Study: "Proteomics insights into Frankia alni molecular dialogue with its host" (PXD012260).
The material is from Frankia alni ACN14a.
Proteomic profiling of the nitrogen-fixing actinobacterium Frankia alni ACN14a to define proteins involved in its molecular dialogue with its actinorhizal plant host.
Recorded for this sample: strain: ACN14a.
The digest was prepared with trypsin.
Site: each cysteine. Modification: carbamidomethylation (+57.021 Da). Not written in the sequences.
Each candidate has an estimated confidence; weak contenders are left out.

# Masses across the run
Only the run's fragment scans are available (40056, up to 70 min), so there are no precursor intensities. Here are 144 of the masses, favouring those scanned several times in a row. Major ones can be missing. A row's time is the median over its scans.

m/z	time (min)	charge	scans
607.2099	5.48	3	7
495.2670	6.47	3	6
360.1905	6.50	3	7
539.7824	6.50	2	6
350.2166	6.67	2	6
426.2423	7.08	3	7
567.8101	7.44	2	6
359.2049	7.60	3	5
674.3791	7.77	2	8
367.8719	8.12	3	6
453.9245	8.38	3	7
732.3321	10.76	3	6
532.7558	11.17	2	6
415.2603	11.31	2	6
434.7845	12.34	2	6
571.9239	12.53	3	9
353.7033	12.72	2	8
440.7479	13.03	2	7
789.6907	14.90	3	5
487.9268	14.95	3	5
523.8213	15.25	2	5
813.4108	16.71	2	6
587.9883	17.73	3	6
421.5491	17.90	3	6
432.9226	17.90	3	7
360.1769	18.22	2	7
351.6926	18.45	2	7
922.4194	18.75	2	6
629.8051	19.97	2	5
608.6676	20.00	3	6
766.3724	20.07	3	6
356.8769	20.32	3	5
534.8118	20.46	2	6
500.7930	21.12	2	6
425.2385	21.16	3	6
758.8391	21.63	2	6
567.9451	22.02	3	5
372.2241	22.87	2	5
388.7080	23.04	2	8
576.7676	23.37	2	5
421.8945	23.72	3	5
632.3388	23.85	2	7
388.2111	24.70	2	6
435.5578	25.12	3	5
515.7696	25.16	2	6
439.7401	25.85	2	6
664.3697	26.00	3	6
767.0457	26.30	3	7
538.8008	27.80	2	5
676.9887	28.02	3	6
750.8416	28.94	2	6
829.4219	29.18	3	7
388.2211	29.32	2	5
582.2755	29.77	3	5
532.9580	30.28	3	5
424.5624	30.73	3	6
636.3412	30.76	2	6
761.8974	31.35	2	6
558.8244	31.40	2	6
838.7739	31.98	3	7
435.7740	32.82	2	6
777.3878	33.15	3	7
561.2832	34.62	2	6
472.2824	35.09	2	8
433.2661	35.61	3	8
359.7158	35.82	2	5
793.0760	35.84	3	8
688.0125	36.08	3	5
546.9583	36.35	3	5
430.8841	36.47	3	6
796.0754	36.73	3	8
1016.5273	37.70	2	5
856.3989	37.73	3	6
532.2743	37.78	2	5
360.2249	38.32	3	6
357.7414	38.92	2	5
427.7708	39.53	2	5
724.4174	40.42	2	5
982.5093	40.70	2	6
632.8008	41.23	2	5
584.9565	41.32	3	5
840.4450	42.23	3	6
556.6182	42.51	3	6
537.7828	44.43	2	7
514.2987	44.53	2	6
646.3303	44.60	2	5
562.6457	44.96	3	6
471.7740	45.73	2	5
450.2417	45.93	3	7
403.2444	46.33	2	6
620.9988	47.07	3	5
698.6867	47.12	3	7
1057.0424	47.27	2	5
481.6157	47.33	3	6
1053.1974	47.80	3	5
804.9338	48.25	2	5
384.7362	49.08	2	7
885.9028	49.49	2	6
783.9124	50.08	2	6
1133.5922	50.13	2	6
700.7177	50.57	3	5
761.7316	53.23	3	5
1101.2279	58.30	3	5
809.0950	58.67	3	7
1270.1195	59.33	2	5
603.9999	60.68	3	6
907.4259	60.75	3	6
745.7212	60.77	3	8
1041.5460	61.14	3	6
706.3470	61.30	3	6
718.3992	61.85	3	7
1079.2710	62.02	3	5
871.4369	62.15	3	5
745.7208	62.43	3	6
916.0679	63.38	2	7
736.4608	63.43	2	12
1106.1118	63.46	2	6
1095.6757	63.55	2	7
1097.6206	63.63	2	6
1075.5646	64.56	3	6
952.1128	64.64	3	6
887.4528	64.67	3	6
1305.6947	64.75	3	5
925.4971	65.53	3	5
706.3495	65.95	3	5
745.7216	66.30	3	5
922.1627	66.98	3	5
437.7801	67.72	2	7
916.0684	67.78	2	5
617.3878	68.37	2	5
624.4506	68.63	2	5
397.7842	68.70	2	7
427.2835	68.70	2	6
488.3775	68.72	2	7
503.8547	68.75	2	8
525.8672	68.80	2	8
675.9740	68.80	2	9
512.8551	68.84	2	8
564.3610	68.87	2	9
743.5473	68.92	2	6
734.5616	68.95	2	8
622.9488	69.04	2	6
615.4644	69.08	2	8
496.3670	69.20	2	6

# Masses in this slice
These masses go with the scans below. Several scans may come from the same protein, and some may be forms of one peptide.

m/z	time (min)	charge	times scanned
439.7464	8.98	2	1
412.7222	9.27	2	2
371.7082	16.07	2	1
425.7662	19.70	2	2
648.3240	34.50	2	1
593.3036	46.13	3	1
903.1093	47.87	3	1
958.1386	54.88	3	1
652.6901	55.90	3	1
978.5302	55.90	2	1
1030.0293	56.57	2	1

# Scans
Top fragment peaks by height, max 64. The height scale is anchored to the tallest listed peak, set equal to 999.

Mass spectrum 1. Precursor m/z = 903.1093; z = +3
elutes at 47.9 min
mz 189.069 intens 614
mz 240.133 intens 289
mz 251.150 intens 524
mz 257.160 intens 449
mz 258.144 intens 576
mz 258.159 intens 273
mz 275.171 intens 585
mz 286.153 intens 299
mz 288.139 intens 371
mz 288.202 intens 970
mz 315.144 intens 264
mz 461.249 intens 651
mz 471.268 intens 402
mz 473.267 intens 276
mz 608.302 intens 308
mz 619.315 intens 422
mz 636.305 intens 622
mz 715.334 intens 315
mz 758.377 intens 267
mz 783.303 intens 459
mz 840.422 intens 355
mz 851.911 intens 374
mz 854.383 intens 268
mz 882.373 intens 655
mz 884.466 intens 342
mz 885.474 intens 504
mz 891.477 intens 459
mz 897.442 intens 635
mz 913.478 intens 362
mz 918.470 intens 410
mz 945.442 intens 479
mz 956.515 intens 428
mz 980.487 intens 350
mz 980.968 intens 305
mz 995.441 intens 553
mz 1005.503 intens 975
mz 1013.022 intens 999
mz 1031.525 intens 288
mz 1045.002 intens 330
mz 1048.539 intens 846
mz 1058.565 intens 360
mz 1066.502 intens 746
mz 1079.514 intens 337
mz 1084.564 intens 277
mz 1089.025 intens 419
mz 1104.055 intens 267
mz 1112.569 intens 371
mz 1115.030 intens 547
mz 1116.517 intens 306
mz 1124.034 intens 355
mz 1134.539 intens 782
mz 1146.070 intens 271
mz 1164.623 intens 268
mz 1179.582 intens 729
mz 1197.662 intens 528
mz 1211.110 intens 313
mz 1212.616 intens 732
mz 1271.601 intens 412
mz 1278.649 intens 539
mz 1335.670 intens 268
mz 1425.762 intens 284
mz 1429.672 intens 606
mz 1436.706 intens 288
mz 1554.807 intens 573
Interpretation: GMVENDHVIALVGTHESGLESAWQK
Confidence in the match: 99%
From: Branched-chain amino acid transport system substrate-binding protein (FRAAL3365, Q0RKE9)
Peak identities: b2 at 189.069 | y2-H2O at 257.160 | y2-NH3 at 258.144 | y2 at 275.171 | b3 at 288.139 | internal WQ at 315.144 | y3 at 461.249 | y5 at 619.315 | y11²⁺ at 636.305 | y13²⁺ at 715.334 | b7 at 783.303 | y23³⁺ at 840.422 | b16²⁺ at 851.911 | a8 at 854.383 | b8 at 882.373 | precursor-NH3³⁺ at 897.442 | y17²⁺ at 913.478 | y8 at 918.470 | b19²⁺ at 980.487 | y9 at 1005.503 | y19²⁺ at 1031.525 | b20²⁺ at 1045.002 | b10 at 1066.502 | b21-H2O²⁺ at 1079.514 | b22-H2O²⁺ at 1115.030 | y10-H2O at 1116.517 | b22²⁺ at 1124.034 | y10 at 1134.539 | y21²⁺ at 1146.070 | b11 at 1179.582 | y11 at 1271.601 | b12 at 1278.649 | b13 at 1335.670 | y13 at 1429.672 | b14 at 1436.706

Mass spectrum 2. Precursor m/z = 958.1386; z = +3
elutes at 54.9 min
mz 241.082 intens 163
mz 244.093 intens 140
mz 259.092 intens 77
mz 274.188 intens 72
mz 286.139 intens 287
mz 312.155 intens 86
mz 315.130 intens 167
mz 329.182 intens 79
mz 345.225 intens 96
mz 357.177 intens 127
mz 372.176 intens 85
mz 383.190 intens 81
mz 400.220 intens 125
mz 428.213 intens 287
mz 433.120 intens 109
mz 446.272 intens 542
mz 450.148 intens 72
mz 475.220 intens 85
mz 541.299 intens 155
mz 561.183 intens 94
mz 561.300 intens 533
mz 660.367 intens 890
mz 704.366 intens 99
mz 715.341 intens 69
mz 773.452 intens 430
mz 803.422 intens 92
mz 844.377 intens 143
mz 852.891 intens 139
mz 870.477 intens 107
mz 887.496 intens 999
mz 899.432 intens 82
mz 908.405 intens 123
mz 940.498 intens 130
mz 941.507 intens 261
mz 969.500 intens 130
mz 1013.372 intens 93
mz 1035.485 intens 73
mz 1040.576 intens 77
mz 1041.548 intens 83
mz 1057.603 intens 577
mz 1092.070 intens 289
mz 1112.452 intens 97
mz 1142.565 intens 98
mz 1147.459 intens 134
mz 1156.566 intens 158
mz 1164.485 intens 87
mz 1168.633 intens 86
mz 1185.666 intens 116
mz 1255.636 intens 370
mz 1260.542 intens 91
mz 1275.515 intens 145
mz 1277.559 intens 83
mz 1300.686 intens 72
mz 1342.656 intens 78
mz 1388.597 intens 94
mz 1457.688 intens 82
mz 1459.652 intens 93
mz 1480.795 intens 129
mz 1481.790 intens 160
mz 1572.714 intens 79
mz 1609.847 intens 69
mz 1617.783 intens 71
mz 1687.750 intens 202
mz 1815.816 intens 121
Interpretation: LGDAALYVHTDVSDDDQVANLVDTAVR
Confidence in the match: 99%
From: Short-chain dehydrogenase, SDR family (FRAAL0322, Q0RTV0)
Peak identities: internal DQ at 244.093 | y2 at 274.188 | b3 at 286.139 | internal GDAA at 315.130 | a4 at 329.182 | y3 at 345.225 | b4 at 357.177 | a5 at 400.220 | b5 at 428.213 | internal SDDD at 433.120 | y4 at 446.272 | b6 at 541.299 | y5 at 561.300 | y6 at 660.367 | b7 at 704.366 | y7 at 773.452 | b8 at 803.422 | b16²⁺ at 844.377 | y8-NH3 at 870.477 | y8 at 887.496 | b17²⁺ at 908.405 | b9 at 940.498 | y9-NH3 at 941.507 | y19²⁺ at 1035.485 | y10-NH3 at 1040.576 | b10 at 1041.548 | y10 at 1057.603 | b11 at 1156.566 | y11-NH3 at 1168.633 | y11 at 1185.666 | b12 at 1255.636 | y12 at 1300.686 | b13 at 1342.656 | b14 at 1457.688 | b15 at 1572.714 | y15 at 1617.783 | b16 at 1687.750 | b17 at 1815.816

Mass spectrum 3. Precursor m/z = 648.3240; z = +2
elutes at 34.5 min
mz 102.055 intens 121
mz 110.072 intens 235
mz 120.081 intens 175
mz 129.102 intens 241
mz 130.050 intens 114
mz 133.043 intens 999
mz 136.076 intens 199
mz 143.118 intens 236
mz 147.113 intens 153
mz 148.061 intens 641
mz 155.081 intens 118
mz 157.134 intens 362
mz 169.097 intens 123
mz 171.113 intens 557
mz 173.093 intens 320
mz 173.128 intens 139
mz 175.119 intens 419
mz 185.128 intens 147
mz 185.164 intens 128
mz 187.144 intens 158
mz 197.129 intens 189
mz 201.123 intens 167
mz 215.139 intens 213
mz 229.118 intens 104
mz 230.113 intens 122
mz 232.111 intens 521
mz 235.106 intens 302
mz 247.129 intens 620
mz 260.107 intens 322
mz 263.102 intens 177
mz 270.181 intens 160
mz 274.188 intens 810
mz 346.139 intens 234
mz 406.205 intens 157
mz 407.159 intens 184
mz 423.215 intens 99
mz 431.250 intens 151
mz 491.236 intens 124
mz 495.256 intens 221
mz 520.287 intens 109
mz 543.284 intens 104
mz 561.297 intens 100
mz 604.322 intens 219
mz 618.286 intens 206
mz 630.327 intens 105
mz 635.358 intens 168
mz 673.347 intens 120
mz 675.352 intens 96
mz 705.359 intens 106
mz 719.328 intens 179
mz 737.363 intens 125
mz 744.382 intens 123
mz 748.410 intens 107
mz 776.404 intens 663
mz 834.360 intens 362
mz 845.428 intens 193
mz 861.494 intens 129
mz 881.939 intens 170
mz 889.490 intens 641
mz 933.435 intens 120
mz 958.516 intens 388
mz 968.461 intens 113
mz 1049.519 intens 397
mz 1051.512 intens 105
Interpretation: LTAPHGAGAICVE
Confidence in the match: 99%
From: Branched-chain amino acid transport system substrate-binding protein (FRAAL3365, Q0RKE9)
Peak identities: Imm-E at 102.055 | Imm-H at 110.072 | y1-H2O at 130.050 | Imm-C(cam) at 133.043 | y1 at 148.061 | a2 at 187.144 | b2-H2O at 197.129 | b2 at 215.139 | y2-H2O at 229.118 | y2 at 247.129 | y3 at 407.159 | internal PHGAGA at 491.236 | b5 at 520.287 | b8 at 705.359 | a9 at 748.410 | b9 at 776.404 | a10 at 861.494 | b10 at 889.490 | b11 at 1049.519

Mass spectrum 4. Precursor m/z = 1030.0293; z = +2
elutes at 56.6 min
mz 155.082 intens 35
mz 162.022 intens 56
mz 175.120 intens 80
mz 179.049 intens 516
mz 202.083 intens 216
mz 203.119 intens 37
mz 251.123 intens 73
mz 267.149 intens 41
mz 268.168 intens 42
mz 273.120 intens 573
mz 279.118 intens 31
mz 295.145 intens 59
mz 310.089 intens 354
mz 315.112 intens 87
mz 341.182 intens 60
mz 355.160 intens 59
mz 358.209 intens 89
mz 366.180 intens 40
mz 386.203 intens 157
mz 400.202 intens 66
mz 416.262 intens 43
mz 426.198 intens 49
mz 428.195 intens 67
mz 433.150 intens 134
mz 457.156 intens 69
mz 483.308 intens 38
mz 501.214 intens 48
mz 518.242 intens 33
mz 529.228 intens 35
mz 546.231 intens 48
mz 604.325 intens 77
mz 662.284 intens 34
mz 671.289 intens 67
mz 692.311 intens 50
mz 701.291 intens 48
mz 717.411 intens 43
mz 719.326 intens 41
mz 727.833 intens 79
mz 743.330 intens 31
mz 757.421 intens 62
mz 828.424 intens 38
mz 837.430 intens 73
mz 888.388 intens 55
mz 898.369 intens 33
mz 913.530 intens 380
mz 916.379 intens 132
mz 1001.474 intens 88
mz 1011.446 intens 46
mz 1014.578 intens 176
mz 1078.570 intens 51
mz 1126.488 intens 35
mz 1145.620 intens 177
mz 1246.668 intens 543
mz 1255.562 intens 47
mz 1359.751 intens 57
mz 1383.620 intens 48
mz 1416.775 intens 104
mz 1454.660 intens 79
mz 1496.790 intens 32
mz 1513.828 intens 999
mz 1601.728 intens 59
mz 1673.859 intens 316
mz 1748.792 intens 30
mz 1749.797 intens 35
Interpretation: SNAICPGITMTPVLGMGIAR
Confidence in the match: 99%
From: Short-chain dehydrogenase, SDR family (FRAAL0322, Q0RTV0)
Peak identities: internal PG at 155.082 | y1 at 175.120 | b2 at 202.083 | internal PGI at 268.168 | b3 at 273.120 | internal CPG at 315.112 | a4 at 358.209 | b4 at 386.203 | y4 at 416.262 | internal ICPG at 428.195 | a5 at 518.242 | b5 at 546.231 | y6 at 604.325 | y7 at 717.411 | y15²⁺ at 757.421 | y16-H2O²⁺ at 828.424 | y16²⁺ at 837.430 | y9 at 913.530 | y10 at 1014.578 | y11 at 1145.620 | y12 at 1246.668 | y13 at 1359.751 | y14 at 1416.775 | y15-NH3 at 1496.790 | y15 at 1513.828 | y16 at 1673.859

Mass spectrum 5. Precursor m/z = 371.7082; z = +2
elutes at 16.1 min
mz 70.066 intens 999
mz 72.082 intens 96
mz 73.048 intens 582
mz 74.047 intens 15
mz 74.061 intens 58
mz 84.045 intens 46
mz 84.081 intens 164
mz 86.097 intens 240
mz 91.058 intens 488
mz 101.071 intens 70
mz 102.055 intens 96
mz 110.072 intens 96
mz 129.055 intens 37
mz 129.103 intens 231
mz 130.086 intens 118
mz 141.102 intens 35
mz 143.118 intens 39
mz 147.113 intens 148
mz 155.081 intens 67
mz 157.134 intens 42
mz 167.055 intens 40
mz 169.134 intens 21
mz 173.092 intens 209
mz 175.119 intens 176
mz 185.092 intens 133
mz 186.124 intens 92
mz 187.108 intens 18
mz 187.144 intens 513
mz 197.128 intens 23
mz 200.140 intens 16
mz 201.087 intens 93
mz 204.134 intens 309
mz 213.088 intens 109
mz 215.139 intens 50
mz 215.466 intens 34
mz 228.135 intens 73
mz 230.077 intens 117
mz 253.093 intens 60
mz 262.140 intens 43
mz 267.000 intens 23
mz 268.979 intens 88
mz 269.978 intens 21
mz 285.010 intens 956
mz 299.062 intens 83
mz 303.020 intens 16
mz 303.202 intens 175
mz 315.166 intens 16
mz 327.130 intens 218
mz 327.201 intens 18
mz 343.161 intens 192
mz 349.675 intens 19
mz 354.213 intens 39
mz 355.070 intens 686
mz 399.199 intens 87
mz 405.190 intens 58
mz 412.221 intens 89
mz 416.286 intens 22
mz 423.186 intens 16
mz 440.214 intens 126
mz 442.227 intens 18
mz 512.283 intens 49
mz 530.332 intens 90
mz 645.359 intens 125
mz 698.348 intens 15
Interpretation: PDNLVGK
Confidence in the match: 99%
From: Short-chain dehydrogenase, SDR family (FRAAL0322, Q0RTV0)
Peak identities: Imm-P at 70.066 | Imm-V at 72.082 | Imm-K-NH3 at 84.081 | Imm-L/I at 86.097 | y1-H2O at 129.103 | y1-NH3 at 130.086 | y1 at 147.113 | a2 at 185.092 | y2-H2O at 186.124 | y2-NH3 at 187.108 | y2 at 204.134 | b2 at 213.088 | y3 at 303.202 | b3 at 327.130 | internal NLV at 327.201 | internal DNL at 343.161 | a4 at 412.221 | y4 at 416.286 | b4-NH3 at 423.186 | b4 at 440.214 | internal DNLV at 442.227 | y5 at 530.332 | y6 at 645.359

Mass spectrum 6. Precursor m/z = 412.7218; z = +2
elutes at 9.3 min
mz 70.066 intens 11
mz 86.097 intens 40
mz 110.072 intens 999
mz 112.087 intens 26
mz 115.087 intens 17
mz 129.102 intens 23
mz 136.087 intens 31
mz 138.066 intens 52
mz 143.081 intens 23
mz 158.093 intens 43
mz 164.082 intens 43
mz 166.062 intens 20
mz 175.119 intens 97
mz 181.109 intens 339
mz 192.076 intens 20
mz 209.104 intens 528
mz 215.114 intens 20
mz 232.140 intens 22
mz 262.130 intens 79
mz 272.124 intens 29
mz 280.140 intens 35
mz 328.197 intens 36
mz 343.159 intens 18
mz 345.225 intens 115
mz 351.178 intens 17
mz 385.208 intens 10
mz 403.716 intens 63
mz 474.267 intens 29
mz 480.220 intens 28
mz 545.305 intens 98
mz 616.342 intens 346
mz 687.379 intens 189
Interpretation: HAAAELGR
Confidence in the match: 99%
From: Short-chain dehydrogenase, SDR family (FRAAL0322, Q0RTV0)
Peak identities: Imm-L/I at 86.097 | Imm-H at 110.072 | Imm-R-NH3 at 112.087 | internal AA-CO at 115.087 | internal AA at 143.081 | y1-NH3 at 158.093 | y1 at 175.119 | a2 at 181.109 | b2 at 209.104 | y2-NH3 at 215.114 | y2 at 232.140 | b3-H2O at 262.130 | internal AAE at 272.124 | b3 at 280.140 | y3-NH3 at 328.197 | internal AAAE at 343.159 | y3 at 345.225 | b4 at 351.178 | internal AAEL at 385.208 | precursor-H2O²⁺ at 403.716 | y4 at 474.267 | b5 at 480.220 | y5 at 545.305 | y6 at 616.342 | y7 at 687.379

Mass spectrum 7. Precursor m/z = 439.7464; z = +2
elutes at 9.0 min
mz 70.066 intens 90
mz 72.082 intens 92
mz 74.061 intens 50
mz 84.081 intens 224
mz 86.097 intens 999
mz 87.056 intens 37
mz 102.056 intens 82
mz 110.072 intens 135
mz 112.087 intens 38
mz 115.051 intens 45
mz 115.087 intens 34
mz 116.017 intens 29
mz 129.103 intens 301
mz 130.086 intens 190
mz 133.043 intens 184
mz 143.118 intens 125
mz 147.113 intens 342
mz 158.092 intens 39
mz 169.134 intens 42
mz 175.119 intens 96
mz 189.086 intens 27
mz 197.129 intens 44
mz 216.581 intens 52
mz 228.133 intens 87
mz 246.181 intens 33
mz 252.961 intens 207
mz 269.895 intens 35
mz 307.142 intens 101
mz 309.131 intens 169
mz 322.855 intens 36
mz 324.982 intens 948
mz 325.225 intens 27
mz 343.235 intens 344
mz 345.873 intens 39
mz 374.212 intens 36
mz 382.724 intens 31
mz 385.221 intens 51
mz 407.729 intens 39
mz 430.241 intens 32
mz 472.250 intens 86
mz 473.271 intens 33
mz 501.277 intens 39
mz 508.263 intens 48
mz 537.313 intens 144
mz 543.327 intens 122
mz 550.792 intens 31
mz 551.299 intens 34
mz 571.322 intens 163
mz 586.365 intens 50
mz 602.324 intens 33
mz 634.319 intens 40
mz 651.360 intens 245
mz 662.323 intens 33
Interpretation: GGLNGHPVK
Confidence in the match: 99%
From: Branched-chain amino acid transport system substrate-binding protein (FRAAL3365, Q0RKE9)
Peak identities: Imm-P at 70.066 | Imm-V at 72.082 | Imm-K-NH3 at 84.081 | Imm-L/I at 86.097 | a2 at 87.056 | Imm-H at 110.072 | b2 at 115.051 | y1-H2O at 129.103 | y1-NH3 at 130.086 | y1 at 147.113 | internal PV-CO at 169.134 | internal PV at 197.129 | b3 at 228.133 | y2 at 246.181 | internal NGH at 309.131 | y3-H2O at 325.225 | y3 at 343.235 | y7-NH3²⁺ at 374.212 | y7²⁺ at 382.724 | y5 at 537.313 | y6 at 651.360
Further peaks fit a co-eluting peptide: RVSSATESVRPK, 3+, precursor 439.58. Ions: b4 at 430.241 | b5 at 501.277 | y5 at 586.365 | b6 at 602.324

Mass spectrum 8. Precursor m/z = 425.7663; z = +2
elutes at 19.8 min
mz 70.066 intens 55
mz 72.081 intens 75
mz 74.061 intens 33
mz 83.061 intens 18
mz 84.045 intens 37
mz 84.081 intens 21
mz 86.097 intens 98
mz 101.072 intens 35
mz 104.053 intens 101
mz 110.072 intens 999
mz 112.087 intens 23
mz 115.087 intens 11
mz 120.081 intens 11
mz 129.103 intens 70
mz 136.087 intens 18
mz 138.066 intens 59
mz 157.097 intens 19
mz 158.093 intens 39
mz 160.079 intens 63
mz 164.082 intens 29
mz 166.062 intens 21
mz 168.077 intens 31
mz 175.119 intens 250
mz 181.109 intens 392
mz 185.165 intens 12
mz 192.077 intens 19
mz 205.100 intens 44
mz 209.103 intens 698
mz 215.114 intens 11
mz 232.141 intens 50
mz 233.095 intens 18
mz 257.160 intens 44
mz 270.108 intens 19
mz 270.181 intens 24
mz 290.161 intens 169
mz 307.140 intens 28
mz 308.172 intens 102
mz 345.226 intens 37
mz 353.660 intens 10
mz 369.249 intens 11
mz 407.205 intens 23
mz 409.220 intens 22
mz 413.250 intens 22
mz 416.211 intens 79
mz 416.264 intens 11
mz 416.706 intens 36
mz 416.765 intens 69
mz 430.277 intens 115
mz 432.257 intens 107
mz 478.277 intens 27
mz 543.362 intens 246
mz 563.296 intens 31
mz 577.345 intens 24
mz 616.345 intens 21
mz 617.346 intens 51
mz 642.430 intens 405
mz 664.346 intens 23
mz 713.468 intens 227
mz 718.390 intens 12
Interpretation: HAVIGVVR
Confidence in the match: 99%
From: Short-chain dehydrogenase, SDR family (FRAAL0322, Q0RTV0)
Peak identities: Imm-V at 72.081 | Imm-L/I at 86.097 | Imm-H at 110.072 | Imm-R-NH3 at 112.087 | internal GV-CO at 129.103 | internal GV at 157.097 | y1-NH3 at 158.093 | y1 at 175.119 | a2 at 181.109 | b2 at 209.103 | y2-NH3 at 257.160 | internal VIG at 270.181 | b3-H2O at 290.161 | b3 at 308.172 | internal VIGV at 369.249 | y4-NH3 at 413.250 | precursor-H2O²⁺ at 416.765 | y4 at 430.277 | b5 at 478.277 | y5 at 543.362 | b6 at 577.345 | y6 at 642.430 | y7 at 713.468

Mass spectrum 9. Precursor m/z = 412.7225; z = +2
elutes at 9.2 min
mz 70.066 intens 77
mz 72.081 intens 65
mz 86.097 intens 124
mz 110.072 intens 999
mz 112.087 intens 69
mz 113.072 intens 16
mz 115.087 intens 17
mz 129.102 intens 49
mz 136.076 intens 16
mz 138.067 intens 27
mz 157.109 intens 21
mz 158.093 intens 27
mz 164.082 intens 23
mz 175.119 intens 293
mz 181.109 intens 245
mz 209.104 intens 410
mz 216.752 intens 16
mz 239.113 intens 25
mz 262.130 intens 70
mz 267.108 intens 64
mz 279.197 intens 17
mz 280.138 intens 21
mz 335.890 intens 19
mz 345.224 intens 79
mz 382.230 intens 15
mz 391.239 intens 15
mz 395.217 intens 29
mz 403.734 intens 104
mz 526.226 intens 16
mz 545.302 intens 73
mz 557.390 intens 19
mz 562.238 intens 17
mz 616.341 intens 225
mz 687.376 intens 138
The same precursor as scan 6 and at about the same time. The peaks in common include that scan's b2, b3, y1, y3, y5, y6 and y7.
Interpretation: HAAAELGR
Confidence in the match: 99%
From: Short-chain dehydrogenase, SDR family (FRAAL0322, Q0RTV0)
Peak identities: Imm-L/I at 86.097 | Imm-H at 110.072 | Imm-R-NH3 at 112.087 | y1-H2O at 157.109 | y1-NH3 at 158.093 | y1 at 175.119 | a2 at 181.109 | b2 at 209.104 | b3-H2O at 262.130 | b3 at 280.138 | y3 at 345.224 | y5 at 545.302 | y6 at 616.341 | y7 at 687.376

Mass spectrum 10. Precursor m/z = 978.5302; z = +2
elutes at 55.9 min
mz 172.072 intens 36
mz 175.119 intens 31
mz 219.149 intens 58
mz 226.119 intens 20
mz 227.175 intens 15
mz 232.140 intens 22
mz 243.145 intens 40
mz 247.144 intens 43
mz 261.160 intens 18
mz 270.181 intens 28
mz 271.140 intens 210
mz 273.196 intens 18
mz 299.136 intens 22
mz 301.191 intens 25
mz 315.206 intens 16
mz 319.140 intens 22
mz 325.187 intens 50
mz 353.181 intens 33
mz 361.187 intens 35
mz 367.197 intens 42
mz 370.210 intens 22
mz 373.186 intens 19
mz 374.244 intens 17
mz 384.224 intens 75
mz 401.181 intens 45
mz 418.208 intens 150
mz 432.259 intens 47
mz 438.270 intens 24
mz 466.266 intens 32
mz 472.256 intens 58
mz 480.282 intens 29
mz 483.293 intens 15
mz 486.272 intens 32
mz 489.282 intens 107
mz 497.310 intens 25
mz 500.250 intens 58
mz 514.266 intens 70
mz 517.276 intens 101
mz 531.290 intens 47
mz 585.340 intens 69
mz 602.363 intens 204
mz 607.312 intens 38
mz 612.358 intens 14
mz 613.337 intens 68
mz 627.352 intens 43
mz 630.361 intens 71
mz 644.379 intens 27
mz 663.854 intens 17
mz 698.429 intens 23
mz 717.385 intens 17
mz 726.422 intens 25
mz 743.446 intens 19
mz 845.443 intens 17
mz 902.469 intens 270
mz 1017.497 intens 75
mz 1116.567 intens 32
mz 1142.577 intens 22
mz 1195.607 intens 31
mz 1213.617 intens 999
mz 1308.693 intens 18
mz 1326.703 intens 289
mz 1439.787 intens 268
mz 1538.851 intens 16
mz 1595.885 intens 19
Interpretation: FVNGVILPVDGGADAVSLGR
Confidence in the match: 99%
From: Short-chain dehydrogenase, SDR family (FRAAL0322, Q0RTV0)
Peak identities: internal NG at 172.072 | y1 at 175.119 | a2 at 219.149 | internal IL at 227.175 | y2 at 232.140 | b2 at 247.144 | internal GVI at 270.181 | internal VNG at 271.140 | b3 at 361.187 | internal VNGV at 370.210 | internal NGVI at 384.224 | b4-NH3 at 401.181 | b4 at 418.208 | y4 at 432.259 | a5 at 489.282 | b5-NH3 at 500.250 | b5 at 517.276 | y6-NH3 at 585.340 | y6 at 602.363 | y13²⁺ at 607.312 | b6-NH3 at 613.337 | b6 at 630.361 | y14²⁺ at 663.854 | y7 at 717.385 | b7-NH3 at 726.422 | b7 at 743.446 | y9 at 845.443 | y10 at 902.469 | y11 at 1017.497 | y12 at 1116.567 | y13-H2O at 1195.607 | y13 at 1213.617 | y14-H2O at 1308.693 | y14 at 1326.703 | y15 at 1439.787 | y16 at 1538.851 | y17 at 1595.885

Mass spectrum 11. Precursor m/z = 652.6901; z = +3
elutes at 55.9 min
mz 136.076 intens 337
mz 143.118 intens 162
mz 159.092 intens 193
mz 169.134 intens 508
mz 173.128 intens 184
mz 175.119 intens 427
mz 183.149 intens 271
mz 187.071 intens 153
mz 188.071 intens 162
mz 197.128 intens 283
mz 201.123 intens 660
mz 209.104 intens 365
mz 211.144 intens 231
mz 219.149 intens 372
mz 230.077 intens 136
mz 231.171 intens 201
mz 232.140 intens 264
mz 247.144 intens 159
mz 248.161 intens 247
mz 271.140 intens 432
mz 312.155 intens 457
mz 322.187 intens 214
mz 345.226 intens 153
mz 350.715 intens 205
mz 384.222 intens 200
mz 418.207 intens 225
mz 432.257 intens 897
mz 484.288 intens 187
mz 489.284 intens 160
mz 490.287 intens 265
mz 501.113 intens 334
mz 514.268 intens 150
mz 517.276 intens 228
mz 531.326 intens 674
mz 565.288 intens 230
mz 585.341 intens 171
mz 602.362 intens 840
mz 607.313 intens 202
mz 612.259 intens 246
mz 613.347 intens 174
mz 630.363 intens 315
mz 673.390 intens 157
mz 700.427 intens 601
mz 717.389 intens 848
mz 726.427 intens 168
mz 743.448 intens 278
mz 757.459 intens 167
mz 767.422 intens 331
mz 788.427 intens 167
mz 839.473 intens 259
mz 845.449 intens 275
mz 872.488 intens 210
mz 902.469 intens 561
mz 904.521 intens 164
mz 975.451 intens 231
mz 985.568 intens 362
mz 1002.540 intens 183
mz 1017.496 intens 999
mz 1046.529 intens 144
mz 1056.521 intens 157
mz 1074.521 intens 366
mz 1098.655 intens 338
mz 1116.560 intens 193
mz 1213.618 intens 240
The same neutral mass as scan 10, at another charge and at about the same time. The peaks in common include scan 10's y6, y7, y9, y10, y11, y12, y13 and y13²⁺.
Interpretation: FVNGVILPVDGGADAVSLGR
Confidence in the match: 99%
From: Short-chain dehydrogenase, SDR family (FRAAL0322, Q0RTV0)
Peak identities: internal PV-CO at 169.134 | internal SL-CO at 173.128 | y1 at 175.119 | internal LP-CO at 183.149 | internal AD at 187.071 | internal PV at 197.128 | internal SL at 201.123 | internal LP at 211.144 | a2 at 219.149 | internal DGG at 230.077 | y2 at 232.140 | b2 at 247.144 | internal VNG at 271.140 | internal PVD at 312.155 | y3 at 345.226 | internal NGVI at 384.222 | b4 at 418.207 | y4 at 432.257 | a5 at 489.284 | b5 at 517.276 | y5 at 531.326 | y6-NH3 at 585.341 | y6 at 602.362 | y13²⁺ at 607.313 | b6 at 630.363 | y7 at 717.389 | b7 at 743.448 | y8 at 788.427 | y9 at 845.449 | y10 at 902.469 | y11 at 1017.496 | y12 at 1116.560 | y13 at 1213.618

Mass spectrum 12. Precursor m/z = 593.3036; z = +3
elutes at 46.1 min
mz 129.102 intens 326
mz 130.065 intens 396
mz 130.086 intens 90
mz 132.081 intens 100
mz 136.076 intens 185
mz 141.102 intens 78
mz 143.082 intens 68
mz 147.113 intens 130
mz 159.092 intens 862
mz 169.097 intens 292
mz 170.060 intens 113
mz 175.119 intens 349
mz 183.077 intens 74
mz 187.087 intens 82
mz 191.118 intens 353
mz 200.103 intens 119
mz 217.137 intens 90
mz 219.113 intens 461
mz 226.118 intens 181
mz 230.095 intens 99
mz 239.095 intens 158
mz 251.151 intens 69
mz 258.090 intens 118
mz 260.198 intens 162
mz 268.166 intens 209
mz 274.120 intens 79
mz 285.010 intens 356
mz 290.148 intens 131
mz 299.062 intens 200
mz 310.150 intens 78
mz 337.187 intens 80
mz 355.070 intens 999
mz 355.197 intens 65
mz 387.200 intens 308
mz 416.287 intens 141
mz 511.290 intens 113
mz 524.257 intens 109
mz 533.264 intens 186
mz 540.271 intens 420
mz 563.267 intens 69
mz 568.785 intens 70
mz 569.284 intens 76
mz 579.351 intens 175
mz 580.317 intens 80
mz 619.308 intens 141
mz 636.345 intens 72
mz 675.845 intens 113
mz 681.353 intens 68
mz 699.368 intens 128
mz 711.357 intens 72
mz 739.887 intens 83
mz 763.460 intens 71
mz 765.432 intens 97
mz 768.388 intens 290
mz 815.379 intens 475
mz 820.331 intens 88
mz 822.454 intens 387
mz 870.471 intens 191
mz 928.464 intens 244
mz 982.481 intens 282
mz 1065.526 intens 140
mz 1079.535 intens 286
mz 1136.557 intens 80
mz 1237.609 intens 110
Interpretation: DKPAVSTPCGWYGVIK
Confidence in the match: 99%
From: Branched-chain amino acid transport system substrate-binding protein (FRAAL3365, Q0RKE9)
Peak identities: y1-H2O at 129.102 | y1-NH3 at 130.086 | Imm-Y at 136.076 | y1 at 147.113 | Imm-W at 159.092 | b2-H2O at 226.118 | y2 at 260.198 | internal PAV at 268.166 | internal PAVS at 355.197 | y4 at 416.287 | b5 at 511.290 | y9²⁺ at 540.271 | y5 at 579.351 | b7-H2O at 681.353 | b7 at 699.368 | y6 at 765.432 | y7 at 822.454 | y8 at 982.481 | y9 at 1079.535

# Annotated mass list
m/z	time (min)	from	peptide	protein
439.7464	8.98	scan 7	GGLNGHPVK	Branched-chain amino acid transport system substrate-binding protein (Q0RKE9)
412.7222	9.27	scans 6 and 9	HAAAELGR	Short-chain dehydrogenase, SDR family (Q0RTV0)
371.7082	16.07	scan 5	PDNLVGK	Short-chain dehydrogenase, SDR family (Q0RTV0)
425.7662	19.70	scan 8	HAVIGVVR	Short-chain dehydrogenase, SDR family (Q0RTV0)
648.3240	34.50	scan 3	LTAPHGAGAICVE	Branched-chain amino acid transport system substrate-binding protein (Q0RKE9)
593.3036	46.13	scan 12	DKPAVSTPCGWYGVIK	Branched-chain amino acid transport system substrate-binding protein (Q0RKE9)
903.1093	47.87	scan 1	GMVENDHVIALVGTHESGLESAWQK	Branched-chain amino acid transport system substrate-binding protein (Q0RKE9)
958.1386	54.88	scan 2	LGDAALYVHTDVSDDDQVANLVDTAVR	Short-chain dehydrogenase, SDR family (Q0RTV0)
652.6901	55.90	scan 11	FVNGVILPVDGGADAVSLGR	Short-chain dehydrogenase, SDR family (Q0RTV0)
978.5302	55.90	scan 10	FVNGVILPVDGGADAVSLGR	Short-chain dehydrogenase, SDR family (Q0RTV0)
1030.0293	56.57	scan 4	SNAICPGITMTPVLGMGIAR	Short-chain dehydrogenase, SDR family (Q0RTV0)

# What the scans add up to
- Scans 1, 3, 7 and 12: 4 peptides of Branched-chain amino acid transport system substrate-binding protein (FRAAL3365, Q0RKE9). These scans cover residues 107-115, 134-158, 398-413 and 417-429 of its 429 residues.
- Scans 2, 4, 5, 6, 8, 9, 10 and 11: 6 peptides of Short-chain dehydrogenase, SDR family (FRAAL0322, Q0RTV0). These scans cover residues 2-8, 51-77, 160-175, 180-199 and 242-261 of its 276 residues.